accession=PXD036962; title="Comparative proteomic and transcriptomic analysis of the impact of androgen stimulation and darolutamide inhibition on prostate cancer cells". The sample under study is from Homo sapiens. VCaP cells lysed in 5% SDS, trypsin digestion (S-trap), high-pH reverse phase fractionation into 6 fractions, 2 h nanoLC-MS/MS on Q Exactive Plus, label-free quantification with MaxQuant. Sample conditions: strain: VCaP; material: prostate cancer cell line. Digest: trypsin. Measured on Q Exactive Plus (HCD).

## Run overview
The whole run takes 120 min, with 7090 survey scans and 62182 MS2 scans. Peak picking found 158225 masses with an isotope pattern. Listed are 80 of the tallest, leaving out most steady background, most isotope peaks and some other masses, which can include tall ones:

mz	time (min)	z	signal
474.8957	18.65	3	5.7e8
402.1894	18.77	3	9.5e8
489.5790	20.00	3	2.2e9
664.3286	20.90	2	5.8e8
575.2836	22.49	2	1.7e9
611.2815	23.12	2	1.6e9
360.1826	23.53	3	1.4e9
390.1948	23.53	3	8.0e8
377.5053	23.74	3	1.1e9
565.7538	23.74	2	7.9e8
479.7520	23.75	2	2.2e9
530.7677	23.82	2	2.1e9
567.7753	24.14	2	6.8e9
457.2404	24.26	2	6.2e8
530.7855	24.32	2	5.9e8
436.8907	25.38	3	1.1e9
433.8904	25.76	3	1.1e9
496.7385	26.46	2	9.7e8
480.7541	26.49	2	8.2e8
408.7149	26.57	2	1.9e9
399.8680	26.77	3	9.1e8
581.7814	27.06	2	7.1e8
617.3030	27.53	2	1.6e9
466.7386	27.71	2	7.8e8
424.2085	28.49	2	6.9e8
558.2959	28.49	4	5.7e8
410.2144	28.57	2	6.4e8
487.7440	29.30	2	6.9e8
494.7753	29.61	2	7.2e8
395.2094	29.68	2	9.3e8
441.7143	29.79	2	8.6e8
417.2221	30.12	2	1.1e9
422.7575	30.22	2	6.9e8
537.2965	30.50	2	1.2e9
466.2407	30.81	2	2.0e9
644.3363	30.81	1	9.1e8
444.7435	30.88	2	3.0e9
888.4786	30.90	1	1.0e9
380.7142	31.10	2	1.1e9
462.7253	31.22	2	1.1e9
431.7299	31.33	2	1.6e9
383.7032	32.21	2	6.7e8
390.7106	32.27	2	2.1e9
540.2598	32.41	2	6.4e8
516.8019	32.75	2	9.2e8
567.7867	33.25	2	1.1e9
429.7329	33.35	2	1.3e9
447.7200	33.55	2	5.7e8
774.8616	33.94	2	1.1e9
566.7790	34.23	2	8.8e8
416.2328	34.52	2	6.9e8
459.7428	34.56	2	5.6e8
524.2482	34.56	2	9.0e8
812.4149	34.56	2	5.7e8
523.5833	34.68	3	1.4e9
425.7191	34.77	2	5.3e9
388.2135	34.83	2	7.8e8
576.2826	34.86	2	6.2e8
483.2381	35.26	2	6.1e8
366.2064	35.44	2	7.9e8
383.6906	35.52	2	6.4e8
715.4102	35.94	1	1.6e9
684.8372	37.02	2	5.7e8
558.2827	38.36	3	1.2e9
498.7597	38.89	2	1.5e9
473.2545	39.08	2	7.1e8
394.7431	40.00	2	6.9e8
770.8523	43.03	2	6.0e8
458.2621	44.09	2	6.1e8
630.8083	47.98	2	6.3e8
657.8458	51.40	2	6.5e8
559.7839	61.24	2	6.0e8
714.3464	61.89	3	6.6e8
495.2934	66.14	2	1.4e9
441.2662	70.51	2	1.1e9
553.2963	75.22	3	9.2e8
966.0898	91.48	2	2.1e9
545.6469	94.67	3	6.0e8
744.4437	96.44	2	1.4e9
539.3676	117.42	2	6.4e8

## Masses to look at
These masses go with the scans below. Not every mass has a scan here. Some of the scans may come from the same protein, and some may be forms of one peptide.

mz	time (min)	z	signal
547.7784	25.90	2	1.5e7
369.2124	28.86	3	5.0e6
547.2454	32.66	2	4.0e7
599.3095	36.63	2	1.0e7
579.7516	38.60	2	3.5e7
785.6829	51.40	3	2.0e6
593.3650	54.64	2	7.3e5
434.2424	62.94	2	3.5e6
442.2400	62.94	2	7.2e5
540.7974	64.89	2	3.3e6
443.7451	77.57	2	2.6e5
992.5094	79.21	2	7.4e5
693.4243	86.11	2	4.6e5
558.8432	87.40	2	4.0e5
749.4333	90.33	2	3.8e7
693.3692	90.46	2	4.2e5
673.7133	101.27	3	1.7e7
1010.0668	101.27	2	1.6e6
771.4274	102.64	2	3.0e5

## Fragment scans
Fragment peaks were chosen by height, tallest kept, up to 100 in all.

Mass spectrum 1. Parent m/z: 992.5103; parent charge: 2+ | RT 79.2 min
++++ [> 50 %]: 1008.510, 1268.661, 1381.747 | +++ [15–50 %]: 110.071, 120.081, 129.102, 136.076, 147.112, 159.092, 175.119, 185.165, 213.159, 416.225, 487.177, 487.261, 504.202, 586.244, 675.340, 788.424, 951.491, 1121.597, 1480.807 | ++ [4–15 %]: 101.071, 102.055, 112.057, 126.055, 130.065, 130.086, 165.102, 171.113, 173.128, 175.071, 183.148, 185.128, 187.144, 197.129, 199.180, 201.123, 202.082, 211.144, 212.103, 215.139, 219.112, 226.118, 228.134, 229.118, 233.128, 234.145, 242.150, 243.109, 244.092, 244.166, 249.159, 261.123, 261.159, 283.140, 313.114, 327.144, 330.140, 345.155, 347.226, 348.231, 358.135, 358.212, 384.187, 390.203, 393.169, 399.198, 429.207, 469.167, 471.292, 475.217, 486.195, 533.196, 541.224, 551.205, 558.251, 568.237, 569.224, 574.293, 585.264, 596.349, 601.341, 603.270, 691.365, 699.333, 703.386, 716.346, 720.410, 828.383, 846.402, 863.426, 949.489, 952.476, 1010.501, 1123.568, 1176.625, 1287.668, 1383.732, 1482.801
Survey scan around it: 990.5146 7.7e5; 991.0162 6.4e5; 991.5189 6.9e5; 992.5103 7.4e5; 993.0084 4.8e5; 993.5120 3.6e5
Ion assignments: 175.119 y1, 416.225 y4, 487.261 y5, 574.293 y6, 675.340 y7, 788.424 y8, 951.491 y9, 1008.510 y10, 1121.597 y11, 1268.661 y12, 1381.747 y13, 1480.807 y14, 175.071 b2, 504.202 b5, 603.270 b6, 863.426 b8, 399.198 y4-NH3, 244.092 b3-H2O, 358.135 b4-H2O, 486.195 b5-H2O, 487.177 b5-NH3, 585.264 b6-H2O, 586.244 b6-NH3, 699.333 b7-NH3, 846.402 b8-NH3, 171.113 internal-LG, 185.165 internal-VI-CO, 187.144 internal-IT-CO, 197.129 internal-IT-H2O, 202.082 internal-SN, 213.159 internal-VI, 215.139 internal-IT, 226.118 internal-APG, 228.134 internal-QV, 243.109 internal-NQ, 261.159 internal-IF, 330.140 internal-SNQ, 429.207 internal-SNQV, 101.071 immonium Q, 120.081 immonium F, 136.076 immonium Y
Plausible peptides:
1. SSSNQVIFLGYITSAPGSR (firm)

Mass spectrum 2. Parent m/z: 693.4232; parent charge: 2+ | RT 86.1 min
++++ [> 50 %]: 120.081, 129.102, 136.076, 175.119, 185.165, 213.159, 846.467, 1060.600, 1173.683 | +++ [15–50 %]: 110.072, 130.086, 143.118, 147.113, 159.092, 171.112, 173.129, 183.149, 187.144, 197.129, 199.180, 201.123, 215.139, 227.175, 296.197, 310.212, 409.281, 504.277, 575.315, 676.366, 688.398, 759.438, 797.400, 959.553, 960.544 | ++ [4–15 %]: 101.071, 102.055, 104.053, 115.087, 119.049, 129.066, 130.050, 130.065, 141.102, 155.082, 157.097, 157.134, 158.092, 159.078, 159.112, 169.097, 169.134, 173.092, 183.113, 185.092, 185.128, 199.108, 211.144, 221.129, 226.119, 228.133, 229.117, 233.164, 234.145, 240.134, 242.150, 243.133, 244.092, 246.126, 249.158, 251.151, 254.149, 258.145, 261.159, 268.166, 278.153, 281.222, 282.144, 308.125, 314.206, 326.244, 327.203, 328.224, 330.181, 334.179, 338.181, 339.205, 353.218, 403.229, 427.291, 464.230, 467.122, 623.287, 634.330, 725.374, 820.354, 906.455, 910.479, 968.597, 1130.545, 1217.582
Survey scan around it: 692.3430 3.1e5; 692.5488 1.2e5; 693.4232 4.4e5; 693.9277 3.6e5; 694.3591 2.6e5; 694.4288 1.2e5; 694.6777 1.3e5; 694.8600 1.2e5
Ion assignments: 175.119 y1, 403.229 y3, 504.277 y4, 575.315 y5, 688.398 y6, 759.438 y7, 846.467 y8, 959.553 y9, 1060.600 y10, 1173.683 y11, 213.159 b2, 326.244 b3, 427.291 b4, 158.092 y1-NH3, 409.281 b4-H2O, 185.165 a2, 310.212 internal-ILT-H2O, 328.224 internal-ILT
Plausible peptides:
1. VILTLSAIATLDR (firm)

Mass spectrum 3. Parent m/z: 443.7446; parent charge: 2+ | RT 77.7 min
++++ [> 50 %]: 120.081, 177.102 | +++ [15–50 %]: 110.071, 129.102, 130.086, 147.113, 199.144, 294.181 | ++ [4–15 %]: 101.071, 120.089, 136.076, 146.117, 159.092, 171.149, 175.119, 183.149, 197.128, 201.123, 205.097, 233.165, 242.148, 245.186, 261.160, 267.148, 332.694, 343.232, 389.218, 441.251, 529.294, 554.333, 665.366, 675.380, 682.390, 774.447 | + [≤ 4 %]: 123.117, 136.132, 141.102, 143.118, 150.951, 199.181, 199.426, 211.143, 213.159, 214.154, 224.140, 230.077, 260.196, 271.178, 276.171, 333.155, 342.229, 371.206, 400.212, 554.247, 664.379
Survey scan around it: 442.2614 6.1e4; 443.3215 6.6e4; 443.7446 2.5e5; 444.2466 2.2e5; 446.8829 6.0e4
Ion assignments: 147.113 y1, 294.181 y2, 441.251 y3, 554.333 y4, 682.390 y5, 205.097 b2, 333.155 b3, 129.102 y1-H2O, 130.086 y1-NH3, 276.171 y2-H2O, 665.366 y5-NH3, 177.102 a2, 214.154 internal-QL-CO, 233.165 internal-LF-CO, 242.148 internal-QL, 261.160 internal-LF, 389.218 internal-FQL, 101.071 immonium Q, 120.081 immonium F
Plausible peptides:
1. GFQLFFK (firm)

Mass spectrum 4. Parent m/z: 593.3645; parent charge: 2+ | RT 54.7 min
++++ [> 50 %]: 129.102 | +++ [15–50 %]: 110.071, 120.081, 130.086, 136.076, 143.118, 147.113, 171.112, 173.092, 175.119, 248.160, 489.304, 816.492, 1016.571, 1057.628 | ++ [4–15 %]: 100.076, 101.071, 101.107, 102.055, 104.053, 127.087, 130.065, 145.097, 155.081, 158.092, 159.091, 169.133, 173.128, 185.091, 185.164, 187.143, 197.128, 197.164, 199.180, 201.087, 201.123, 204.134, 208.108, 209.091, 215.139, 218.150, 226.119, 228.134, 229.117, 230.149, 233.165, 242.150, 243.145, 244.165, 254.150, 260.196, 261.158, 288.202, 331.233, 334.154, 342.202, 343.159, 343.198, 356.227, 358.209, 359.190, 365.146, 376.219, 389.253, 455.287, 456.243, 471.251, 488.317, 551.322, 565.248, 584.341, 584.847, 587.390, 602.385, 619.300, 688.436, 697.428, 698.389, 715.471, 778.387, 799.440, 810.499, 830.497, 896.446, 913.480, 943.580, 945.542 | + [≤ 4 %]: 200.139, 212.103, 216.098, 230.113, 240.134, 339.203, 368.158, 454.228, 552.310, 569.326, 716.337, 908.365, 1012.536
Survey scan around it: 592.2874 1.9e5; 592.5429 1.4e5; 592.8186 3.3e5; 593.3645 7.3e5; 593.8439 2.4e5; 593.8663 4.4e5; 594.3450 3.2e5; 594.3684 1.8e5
Ion assignments: 147.113 y1, 248.160 y2, 376.219 y3, 489.304 y4, 602.385 y5, 715.471 y6, 830.497 y7, 943.580 y8, 1057.628 y9, 243.145 b2, 356.227 b3, 471.251 b4, 584.341 b5, 697.428 b6, 810.499 b7, 129.102 y1-H2O, 130.086 y1-NH3, 230.149 y2-H2O, 358.209 y3-H2O, 359.190 y3-NH3, 226.119 b2-NH3, 339.203 b3-NH3, 454.228 b4-NH3, 101.107 a1, 584.847 prec-NH3++, 342.202 internal-LDL, 343.159 internal-NLD, 343.198 internal-LQT, 455.287 internal-LDLL, 456.243 internal-NLDL, 101.071 immonium Q
Plausible peptides:
1. KNLDLLLQTK (firm)

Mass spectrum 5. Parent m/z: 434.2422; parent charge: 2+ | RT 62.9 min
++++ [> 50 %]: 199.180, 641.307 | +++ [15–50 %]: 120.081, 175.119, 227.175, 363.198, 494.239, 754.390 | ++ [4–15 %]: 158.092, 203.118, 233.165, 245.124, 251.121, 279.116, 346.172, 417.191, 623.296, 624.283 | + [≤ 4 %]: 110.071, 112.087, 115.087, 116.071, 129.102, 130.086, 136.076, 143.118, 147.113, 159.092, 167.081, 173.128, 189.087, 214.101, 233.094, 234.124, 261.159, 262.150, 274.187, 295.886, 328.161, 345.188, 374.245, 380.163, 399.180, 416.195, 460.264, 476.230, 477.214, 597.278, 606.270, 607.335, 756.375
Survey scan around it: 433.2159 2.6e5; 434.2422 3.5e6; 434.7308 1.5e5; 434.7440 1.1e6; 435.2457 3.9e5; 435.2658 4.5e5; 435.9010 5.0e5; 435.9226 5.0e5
Ion assignments: 175.119 y1, 262.150 y2, 363.198 y3, 494.239 y4, 641.307 y5, 754.390 y6, 227.175 b2, 374.245 b3, 158.092 y1-NH3, 245.124 y2-NH3, 345.188 y3-H2O, 346.172 y3-NH3, 476.230 y4-H2O, 477.214 y4-NH3, 623.296 y5-H2O, 624.283 y5-NH3, 199.180 a2, 189.087 internal-TS, 233.094 internal-MT, 233.165 internal-LF-CO, 251.121 internal-FM-CO, 261.159 internal-LF, 279.116 internal-FM, 380.163 internal-FMT, 112.087 immonium R-NH3, 120.081 immonium F
Plausible peptides:
1. LLFMTSR (firm)

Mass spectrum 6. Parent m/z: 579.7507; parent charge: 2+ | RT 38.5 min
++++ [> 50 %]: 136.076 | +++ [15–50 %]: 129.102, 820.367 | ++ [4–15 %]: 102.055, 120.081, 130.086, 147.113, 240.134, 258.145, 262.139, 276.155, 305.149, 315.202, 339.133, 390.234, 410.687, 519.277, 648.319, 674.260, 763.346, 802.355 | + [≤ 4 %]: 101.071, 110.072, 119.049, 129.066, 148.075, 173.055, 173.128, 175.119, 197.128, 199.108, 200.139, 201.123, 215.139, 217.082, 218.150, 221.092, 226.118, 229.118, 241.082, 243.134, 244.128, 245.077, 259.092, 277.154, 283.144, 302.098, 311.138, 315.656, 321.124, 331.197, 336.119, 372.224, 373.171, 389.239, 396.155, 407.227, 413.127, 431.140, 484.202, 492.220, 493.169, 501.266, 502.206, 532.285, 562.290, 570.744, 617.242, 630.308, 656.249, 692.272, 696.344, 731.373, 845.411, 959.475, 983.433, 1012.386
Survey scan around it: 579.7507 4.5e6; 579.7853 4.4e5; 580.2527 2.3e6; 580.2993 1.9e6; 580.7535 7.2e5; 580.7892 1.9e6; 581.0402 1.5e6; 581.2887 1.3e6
Ion assignments: 147.113 y1, 262.139 y2, 390.234 y3, 519.277 y4, 648.319 y5, 763.346 y6, 820.367 y7, 410.687 y7++, 983.433 y8, 492.220 y8++, 339.133 b2, 396.155 b3, 1012.386 b8, 129.102 y1-H2O, 130.086 y1-NH3, 244.128 y2-H2O, 372.224 y3-H2O, 501.266 y4-H2O, 630.308 y5-H2O, 315.656 y5-H2O++, 373.171 y6-H2O++, 802.355 y7-H2O, 321.124 b2-H2O, 493.169 b4-H2O, 148.075 a1, 311.138 a2, 570.744 prec-H2O++, 173.055 internal-GD, 217.082 internal-DE-CO, 221.092 internal-YG, 240.134 internal-EK-H2O, 241.082 internal-EE-H2O, 245.077 internal-DE, 258.145 internal-EK, 259.092 internal-EE, 302.098 internal-GDE, 336.119 internal-YGD, 431.140 internal-GDEE, 102.055 immonium E, 120.081 immonium F, 136.076 immonium Y
Plausible peptides:
1. (fo)-FYGDEEKDK (fair)

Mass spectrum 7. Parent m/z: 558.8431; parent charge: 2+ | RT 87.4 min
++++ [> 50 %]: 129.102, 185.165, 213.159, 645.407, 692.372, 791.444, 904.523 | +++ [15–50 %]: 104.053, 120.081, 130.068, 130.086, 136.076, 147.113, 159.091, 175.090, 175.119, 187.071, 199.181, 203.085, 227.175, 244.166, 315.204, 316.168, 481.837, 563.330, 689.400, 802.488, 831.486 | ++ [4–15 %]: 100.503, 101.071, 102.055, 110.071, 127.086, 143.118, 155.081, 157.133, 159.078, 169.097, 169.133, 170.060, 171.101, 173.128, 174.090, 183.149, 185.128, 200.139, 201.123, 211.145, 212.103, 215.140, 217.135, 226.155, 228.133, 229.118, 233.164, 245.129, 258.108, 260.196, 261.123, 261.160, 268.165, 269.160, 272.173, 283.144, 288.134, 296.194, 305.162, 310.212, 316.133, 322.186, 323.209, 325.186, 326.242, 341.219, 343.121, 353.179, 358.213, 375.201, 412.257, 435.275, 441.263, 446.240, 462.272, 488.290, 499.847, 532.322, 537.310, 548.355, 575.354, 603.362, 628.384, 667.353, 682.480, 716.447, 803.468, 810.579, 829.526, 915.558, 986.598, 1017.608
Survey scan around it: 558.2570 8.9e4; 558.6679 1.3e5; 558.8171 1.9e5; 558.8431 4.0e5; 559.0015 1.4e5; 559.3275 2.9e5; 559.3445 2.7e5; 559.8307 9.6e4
Ion assignments: 175.119 y1, 322.186 y2, 435.275 y3, 563.330 y4, 692.372 y5, 791.444 y6, 904.523 y7, 1017.608 y8, 213.159 b2, 326.242 b3, 305.162 y2-NH3, 185.165 a2, 101.071 immonium Q, 102.055 immonium E, 120.081 immonium F
Plausible peptides:
1. VLLVEQLFR (firm)

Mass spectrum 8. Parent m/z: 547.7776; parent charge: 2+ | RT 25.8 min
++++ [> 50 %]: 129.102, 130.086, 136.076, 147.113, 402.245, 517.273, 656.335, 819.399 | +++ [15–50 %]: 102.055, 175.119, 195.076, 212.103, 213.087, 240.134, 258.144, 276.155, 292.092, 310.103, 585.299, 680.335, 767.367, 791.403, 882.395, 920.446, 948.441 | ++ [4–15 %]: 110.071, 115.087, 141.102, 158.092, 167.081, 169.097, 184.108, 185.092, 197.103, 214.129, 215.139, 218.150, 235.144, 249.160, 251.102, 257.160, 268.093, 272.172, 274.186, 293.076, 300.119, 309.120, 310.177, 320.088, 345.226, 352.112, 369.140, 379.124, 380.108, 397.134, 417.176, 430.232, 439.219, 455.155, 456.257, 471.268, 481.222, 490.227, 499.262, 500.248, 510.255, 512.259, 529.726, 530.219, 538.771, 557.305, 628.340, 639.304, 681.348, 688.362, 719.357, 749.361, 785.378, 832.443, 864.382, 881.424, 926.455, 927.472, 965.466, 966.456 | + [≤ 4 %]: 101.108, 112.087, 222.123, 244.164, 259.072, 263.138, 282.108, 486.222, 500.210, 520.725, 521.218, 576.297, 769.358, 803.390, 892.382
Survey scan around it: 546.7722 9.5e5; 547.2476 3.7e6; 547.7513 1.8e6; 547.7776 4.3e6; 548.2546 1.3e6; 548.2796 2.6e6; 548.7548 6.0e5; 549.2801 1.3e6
Ion assignments: 147.113 y1, 276.155 y2, 439.219 y3, 510.255 y4, 639.304 y5, 881.424 y7, 214.129 b2, 456.257 b4, 585.299 b5, 656.335 b6, 819.399 b7, 948.441 b8, 129.102 y1-H2O, 130.086 y1-NH3, 258.144 y2-H2O, 197.103 b2-NH3, 557.305 a5, 628.340 a6, 791.403 a7, 920.446 a8, 538.771 prec-H2O++, 101.108 immonium K, 102.055 immonium E, 112.087 immonium R-NH3, 136.076 immonium Y
Plausible peptides:
1. GRLEEAYEK (firm)

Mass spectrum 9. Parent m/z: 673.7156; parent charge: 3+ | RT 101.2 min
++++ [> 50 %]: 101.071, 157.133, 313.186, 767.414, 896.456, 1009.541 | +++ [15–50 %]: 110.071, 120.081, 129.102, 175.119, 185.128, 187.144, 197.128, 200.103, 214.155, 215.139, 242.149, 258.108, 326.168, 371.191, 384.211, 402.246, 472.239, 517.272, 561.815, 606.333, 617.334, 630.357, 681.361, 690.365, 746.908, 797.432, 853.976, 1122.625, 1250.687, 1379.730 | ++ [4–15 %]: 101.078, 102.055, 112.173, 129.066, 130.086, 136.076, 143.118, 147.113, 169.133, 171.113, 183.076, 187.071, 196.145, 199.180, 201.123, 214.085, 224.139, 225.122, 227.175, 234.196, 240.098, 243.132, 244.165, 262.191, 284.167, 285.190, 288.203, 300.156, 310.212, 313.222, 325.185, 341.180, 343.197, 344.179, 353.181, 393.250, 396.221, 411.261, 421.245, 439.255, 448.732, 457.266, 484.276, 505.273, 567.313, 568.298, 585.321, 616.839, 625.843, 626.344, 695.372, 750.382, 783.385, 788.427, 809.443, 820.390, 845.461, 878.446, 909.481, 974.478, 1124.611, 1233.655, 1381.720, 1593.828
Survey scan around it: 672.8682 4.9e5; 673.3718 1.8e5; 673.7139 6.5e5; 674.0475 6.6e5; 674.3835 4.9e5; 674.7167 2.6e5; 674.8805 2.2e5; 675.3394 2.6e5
Ion assignments: 175.119 y1, 288.203 y2, 402.246 y3, 517.272 y4, 630.357 y5, 767.414 y6, 384.211 y6++, 896.456 y7, 448.732 y7++, 1009.541 y8, 505.273 y8++, 1122.625 y9, 561.815 y9++, 1250.687 y10, 625.843 y10++, 1379.730 y11, 690.365 y11++, 746.908 y12++, 797.432 y13++, 853.976 y14++, 185.128 b2, 313.186 b3, 809.443 b14++, 750.382 y6-NH3, 878.446 y7-H2O, 1233.655 y10-NH3, 616.839 y10-H2O++, 617.334 y10-NH3++, 681.361 y11-H2O++, 788.427 y13-H2O++, 845.461 y14-NH3++, 157.133 a2, 285.190 a3, 187.144 internal-LT-CO, 197.128 internal-LT-H2O, 199.180 internal-IL-CO, 200.103 internal-AQ, 214.155 internal-QL-CO, 215.139 internal-LT, 225.122 internal-LE-H2O, 227.175 internal-IL, 240.098 internal-EQ-H2O, 242.149 internal-QL, 243.132 internal-LE, 258.108 internal-EQ, 325.185 internal-QLT-H2O, 326.168 internal-TLE-H2O, 343.197 internal-QLT, 344.179 internal-TLE, 353.181 internal-LEQ-H2O, 371.191 internal-LEQ, 457.266 internal-LTLE, 472.239 internal-TLEQ, 484.276 internal-LEQI, 101.071 immonium Q, 102.055 immonium E, 110.071 immonium H, 626.344 y10++ 13C
Plausible peptides:
1. LAQLTLEQILEHLDNLR (firm)

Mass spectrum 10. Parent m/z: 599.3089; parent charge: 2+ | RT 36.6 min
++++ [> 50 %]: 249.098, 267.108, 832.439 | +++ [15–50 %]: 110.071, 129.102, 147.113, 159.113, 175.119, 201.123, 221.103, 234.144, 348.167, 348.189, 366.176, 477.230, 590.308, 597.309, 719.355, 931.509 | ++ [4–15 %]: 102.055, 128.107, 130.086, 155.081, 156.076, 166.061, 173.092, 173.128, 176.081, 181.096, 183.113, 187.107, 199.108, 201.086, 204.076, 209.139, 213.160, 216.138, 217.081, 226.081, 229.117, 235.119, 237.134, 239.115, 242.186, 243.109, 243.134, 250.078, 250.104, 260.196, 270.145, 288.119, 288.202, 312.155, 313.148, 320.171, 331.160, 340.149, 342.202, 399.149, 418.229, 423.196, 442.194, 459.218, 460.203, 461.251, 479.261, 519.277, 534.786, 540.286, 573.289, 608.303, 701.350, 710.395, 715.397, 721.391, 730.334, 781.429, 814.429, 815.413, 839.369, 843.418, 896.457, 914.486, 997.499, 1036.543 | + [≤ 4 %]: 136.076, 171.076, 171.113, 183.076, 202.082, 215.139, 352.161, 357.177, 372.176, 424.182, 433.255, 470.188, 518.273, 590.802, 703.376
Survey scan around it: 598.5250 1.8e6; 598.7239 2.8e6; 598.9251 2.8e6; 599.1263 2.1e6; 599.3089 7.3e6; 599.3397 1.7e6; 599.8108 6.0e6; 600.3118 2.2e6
Ion assignments: 147.113 y1, 234.144 y2, 348.189 y3, 477.230 y4, 590.308 y5, 719.355 y6, 832.439 y7, 931.509 y8, 534.786 y9++, 267.108 b2, 366.176 b3, 479.261 b4, 608.303 b5, 721.391 b6, 129.102 y1-H2O, 130.086 y1-NH3, 331.160 y3-NH3, 459.218 y4-H2O, 460.203 y4-NH3, 573.289 y5-NH3, 701.350 y6-H2O, 814.429 y7-H2O, 815.413 y7-NH3, 914.486 y8-NH3, 249.098 b2-H2O, 348.167 b3-H2O, 461.251 b4-H2O, 703.376 b6-H2O, 102.055 a1, 239.115 a2, 202.082 internal-NS, 209.139 internal-HV-CO, 213.160 internal-VL, 215.139 internal-LE-CO, 237.134 internal-HV, 243.134 internal-LE, 342.202 internal-VLE, 357.177 internal-LEN, 372.176 internal-ELE, 110.071 immonium H
Plausible peptides:
1. EHVLELENSK (firm)
Probable co-eluting peptide: EATDAIGHLDR [z=2] - 175.119 y1, 201.086 b2, 540.286 y4, 597.309 y5, 710.395 y6, 781.429 y7, 896.457 y8, 997.499 y9

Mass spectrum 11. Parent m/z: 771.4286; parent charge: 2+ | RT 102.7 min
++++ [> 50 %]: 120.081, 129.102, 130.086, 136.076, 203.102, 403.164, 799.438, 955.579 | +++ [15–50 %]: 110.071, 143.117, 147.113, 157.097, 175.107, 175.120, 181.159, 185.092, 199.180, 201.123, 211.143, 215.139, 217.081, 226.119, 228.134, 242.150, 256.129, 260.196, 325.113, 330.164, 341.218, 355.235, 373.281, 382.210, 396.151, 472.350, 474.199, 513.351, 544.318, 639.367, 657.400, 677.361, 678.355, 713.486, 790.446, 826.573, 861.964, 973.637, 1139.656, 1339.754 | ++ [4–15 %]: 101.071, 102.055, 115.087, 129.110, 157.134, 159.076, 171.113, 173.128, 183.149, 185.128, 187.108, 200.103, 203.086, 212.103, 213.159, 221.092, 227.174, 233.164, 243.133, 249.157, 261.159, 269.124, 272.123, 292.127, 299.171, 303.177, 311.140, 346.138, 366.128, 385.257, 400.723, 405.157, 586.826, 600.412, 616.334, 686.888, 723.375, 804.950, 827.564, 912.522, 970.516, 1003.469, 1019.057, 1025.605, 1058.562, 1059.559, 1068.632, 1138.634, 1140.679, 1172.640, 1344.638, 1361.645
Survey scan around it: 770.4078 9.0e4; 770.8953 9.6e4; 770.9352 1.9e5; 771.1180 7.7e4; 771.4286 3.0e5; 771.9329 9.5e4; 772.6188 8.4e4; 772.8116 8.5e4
Ion assignments: 175.120 y1, 303.177 y2, 544.318 y4, 657.400 y5, 955.579 y8, 1068.632 y9, 256.129 b3, 403.164 b4, 474.199 b5, 228.134 a3, 101.071 immonium Q
Plausible peptides:
1. (fo)-AGVM(ox)ALANLLQIQR (tentative)

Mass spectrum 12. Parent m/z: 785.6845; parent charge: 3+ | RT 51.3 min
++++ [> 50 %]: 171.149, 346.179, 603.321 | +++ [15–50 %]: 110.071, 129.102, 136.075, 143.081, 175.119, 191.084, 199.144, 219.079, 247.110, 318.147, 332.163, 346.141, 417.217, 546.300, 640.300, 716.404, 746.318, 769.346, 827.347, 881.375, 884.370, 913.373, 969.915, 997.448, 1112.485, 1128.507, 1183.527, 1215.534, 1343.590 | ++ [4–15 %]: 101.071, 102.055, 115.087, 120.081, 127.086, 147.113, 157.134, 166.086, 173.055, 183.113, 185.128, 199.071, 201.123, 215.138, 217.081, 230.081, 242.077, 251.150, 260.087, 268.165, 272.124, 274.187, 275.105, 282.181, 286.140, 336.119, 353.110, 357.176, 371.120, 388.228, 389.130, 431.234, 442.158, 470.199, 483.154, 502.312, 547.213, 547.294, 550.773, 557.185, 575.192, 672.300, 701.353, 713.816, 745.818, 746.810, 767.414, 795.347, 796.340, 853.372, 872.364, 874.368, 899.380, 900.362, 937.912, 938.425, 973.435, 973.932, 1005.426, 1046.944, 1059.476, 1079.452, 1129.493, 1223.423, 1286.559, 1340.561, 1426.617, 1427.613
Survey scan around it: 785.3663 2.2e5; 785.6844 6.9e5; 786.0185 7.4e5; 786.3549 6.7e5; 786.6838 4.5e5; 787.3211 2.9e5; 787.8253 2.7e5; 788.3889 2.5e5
Ion assignments: nothing assigned
Plausible peptides: no reliable match

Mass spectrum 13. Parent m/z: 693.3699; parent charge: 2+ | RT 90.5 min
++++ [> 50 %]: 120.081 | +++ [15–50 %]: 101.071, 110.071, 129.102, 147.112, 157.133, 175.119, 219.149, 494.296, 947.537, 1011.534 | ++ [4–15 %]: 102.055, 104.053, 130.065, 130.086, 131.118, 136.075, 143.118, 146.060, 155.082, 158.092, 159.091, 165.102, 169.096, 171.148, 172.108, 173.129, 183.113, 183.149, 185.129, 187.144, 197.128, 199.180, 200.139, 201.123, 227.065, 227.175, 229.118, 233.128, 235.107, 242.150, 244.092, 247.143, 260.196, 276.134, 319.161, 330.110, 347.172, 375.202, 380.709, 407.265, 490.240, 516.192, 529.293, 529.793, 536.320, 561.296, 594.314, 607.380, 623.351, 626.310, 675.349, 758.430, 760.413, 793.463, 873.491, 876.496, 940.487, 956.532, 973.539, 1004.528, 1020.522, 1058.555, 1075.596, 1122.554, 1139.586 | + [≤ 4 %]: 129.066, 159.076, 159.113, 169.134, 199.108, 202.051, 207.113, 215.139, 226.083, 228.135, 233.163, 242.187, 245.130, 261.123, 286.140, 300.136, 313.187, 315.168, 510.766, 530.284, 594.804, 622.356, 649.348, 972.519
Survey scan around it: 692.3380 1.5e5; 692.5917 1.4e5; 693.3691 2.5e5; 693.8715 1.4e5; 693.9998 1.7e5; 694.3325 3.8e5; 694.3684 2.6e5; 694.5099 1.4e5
Ion assignments: 147.112 y1, 260.196 y2, 407.265 y3, 494.296 y4, 607.380 y5, 793.463 y6, 940.487 y7, 1011.534 y8, 1139.586 y9, 247.143 b2, 375.202 b3, 129.102 y1-H2O, 130.086 y1-NH3, 242.187 y2-H2O, 876.496 y7-CH4SO, 947.537 y8-CH4SO, 1075.596 y9-CH4SO, 1122.554 y9-NH3, 561.296 y9-H2O++, 219.149 a2, 347.172 internal-FQA, 101.071 immonium Q, 104.053 immonium M, 120.081 immonium F, 159.091 immonium W
Plausible peptides:
1. VFQAM(ox)WLSFLK (firm)

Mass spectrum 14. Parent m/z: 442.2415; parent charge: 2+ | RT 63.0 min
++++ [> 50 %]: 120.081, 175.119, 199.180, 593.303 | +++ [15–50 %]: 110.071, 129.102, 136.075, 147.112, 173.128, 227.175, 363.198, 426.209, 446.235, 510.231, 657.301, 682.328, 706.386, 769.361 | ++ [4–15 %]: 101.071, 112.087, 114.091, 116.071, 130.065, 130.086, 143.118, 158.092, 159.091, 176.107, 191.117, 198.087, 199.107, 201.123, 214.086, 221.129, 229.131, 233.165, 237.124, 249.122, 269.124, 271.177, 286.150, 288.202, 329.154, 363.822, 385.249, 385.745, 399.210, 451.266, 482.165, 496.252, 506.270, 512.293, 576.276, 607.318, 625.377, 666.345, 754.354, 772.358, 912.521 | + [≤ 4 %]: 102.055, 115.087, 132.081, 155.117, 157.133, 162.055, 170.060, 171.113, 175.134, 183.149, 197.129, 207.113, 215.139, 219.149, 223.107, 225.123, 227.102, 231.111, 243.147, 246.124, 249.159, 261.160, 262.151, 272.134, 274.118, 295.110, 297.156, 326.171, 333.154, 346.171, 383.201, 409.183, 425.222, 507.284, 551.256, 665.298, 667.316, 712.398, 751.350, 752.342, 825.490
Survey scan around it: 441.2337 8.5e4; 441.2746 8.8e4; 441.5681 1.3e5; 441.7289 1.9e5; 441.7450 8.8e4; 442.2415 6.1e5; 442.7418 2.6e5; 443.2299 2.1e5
Compared with scan 5, this peptide measures about 16.00 Da heavier. The peaks in common include that scan's b2, y1, y2 and y3. Shifted by that mass: that scan's y4 to 510.231, y5 to 657.301.
Ion assignments: 175.119 y1, 262.151 y2, 363.198 y3, 510.231 y4, 657.301 y5, 329.154 y5++, 227.175 b2, 158.092 y1-NH3, 346.171 y3-NH3, 446.235 y4-CH4SO, 593.303 y5-CH4SO, 297.156 y5-CH4SO++, 706.386 y6-CH4SO, 199.180 a2, 112.087 immonium R-NH3, 120.081 immonium F
Plausible peptides:
1. LLFM(ox)TSR (firm)

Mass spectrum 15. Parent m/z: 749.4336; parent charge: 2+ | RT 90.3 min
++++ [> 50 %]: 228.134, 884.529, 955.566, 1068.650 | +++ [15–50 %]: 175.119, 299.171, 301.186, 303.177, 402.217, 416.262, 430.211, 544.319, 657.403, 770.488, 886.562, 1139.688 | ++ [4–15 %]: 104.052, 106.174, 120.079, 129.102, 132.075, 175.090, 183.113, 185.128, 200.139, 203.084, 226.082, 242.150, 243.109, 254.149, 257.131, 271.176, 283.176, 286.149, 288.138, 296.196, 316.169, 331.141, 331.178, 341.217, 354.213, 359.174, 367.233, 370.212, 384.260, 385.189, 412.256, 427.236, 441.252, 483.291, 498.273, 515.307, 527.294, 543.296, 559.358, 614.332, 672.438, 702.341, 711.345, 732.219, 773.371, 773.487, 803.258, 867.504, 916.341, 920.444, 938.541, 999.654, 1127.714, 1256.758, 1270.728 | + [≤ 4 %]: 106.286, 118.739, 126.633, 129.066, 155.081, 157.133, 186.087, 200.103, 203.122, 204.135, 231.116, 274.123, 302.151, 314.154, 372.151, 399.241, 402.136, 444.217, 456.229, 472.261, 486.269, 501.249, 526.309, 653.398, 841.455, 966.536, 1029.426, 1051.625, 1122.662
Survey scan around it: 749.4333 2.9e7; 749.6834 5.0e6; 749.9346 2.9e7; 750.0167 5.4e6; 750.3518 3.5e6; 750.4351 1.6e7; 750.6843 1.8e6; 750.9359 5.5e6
Ion assignments: 175.119 y1, 303.177 y2, 416.262 y3, 544.319 y4, 657.403 y5, 770.488 y6, 884.529 y7, 955.566 y8, 1068.650 y9, 1139.688 y10, 1270.728 y11, 129.066 b2, 228.134 b3, 359.174 b4, 430.211 b5, 543.296 b6, 614.332 b7, 841.455 b9, 286.149 y2-NH3, 526.309 y4-H2O, 527.294 y4-NH3, 867.504 y7-NH3, 938.541 y8-NH3, 1051.625 y9-NH3, 1122.662 y10-NH3, 711.345 b8-NH3, 200.139 a3, 331.178 a4, 402.217 a5, 157.133 internal-AL-CO, 175.090 internal-MA-CO, 185.128 internal-AL, 186.087 internal-AN, 203.084 internal-MA, 203.122 internal-VM-CO, 231.116 internal-VM, 242.150 internal-LQ, 288.138 internal-GVM, 299.171 internal-LAN, 302.151 internal-VMA, 316.169 internal-MAL, 341.217 internal-NLL, 412.256 internal-LANL, 483.291 internal-LQIQ, 104.052 immonium M
Plausible peptides:
1. AGVMALANLLQIQR (firm)

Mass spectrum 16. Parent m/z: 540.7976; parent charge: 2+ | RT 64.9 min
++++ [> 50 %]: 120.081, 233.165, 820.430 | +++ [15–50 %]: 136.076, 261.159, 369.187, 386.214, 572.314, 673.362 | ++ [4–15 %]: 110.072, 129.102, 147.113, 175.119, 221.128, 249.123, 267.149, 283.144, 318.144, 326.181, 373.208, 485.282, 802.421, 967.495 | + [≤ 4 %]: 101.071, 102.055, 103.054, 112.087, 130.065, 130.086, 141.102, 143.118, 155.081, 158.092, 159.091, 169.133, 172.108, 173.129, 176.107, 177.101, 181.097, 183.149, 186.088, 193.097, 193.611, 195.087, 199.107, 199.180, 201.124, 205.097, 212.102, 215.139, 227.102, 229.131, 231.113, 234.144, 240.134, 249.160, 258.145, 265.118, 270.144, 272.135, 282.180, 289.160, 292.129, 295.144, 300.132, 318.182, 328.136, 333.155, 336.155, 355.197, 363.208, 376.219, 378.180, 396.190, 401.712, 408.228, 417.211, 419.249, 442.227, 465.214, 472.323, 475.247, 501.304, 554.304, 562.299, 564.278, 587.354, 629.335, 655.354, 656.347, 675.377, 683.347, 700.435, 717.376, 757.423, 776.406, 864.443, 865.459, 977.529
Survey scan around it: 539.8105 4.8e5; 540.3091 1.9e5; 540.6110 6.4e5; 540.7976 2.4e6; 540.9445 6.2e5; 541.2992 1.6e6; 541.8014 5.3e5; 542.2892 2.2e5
Ion assignments: 175.119 y1, 289.160 y3, 386.214 y4, 485.282 y5, 572.314 y6, 673.362 y7, 820.430 y8, 967.495 y9, 261.159 b2, 408.228 b3, 158.092 y1-NH3, 272.135 y3-NH3, 369.187 y4-NH3, 554.304 y6-H2O, 655.354 y7-H2O, 802.421 y8-H2O, 401.712 y8-H2O++, 475.247 y9-H2O++, 233.165 a2, 155.081 internal-PG, 212.102 internal-PGG, 221.128 internal-FT-CO, 231.113 internal-FT-H2O, 249.123 internal-FT, 267.149 internal-FF-CO, 295.144 internal-FF, 318.144 internal-FTS-H2O, 336.155 internal-FTS, 378.180 internal-FFT-H2O, 396.190 internal-FFT, 112.087 immonium R-NH3, 120.081 immonium F
Plausible peptides:
1. LFFTSVPGGR (firm)
Probable co-eluting peptide: FYQGFLFSEKPEK [z=3] - 147.113 y1, 373.208 y3, 501.304 y4, 717.376 y6, 864.443 y7, 977.529 y8

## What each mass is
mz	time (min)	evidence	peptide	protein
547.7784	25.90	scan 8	GRLEEAYEK	EXOC4
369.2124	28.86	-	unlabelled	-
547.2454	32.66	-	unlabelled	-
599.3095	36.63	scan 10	EHVLELENSK	AKAP1
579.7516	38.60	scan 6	(fo)-FYGDEEKDK (uncertain)	CALR, if the peptide is right
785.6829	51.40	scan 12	unlabelled	-
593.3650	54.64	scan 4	KNLDLLLQTK	CWH43
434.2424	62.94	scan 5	LLFMTSR	INTS3
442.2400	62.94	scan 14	LLFM(ox)TSR	INTS3
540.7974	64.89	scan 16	LFFTSVPGGR	CUSTOS
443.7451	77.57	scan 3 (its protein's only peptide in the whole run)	GFQLFFK	SPG11 (rests on one peptide)
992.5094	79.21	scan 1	SSSNQVIFLGYITSAPGSR	CWH43
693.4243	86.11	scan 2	VILTLSAIATLDR	CWH43
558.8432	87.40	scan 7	VLLVEQLFR	IFIH1
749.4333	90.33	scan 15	AGVMALANLLQIQR	RTRAF
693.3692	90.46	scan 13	VFQAM(ox)WLSFLK	NOC4L
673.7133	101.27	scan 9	LAQLTLEQILEHLDNLR	INTS3
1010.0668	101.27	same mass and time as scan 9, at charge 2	LAQLTLEQILEHLDNLR	INTS3
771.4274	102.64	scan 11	(fo)-AGVM(ox)ALANLLQIQR (only a guess)	RTRAF, if the peptide is right

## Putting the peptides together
- Scans 1, 2 and 4: 3 peptides of PGAP2-interacting protein (CWH43, Q9H720). These scans cover residues 155-167, 370-379 and 571-589 of its 699 residues.
- Scans 5, 9 and 14: 2 peptides of Integrator complex subunit 3 (INTS3, Q68E01). These scans cover residues 314-320 and 916-932 of its 1043 residues.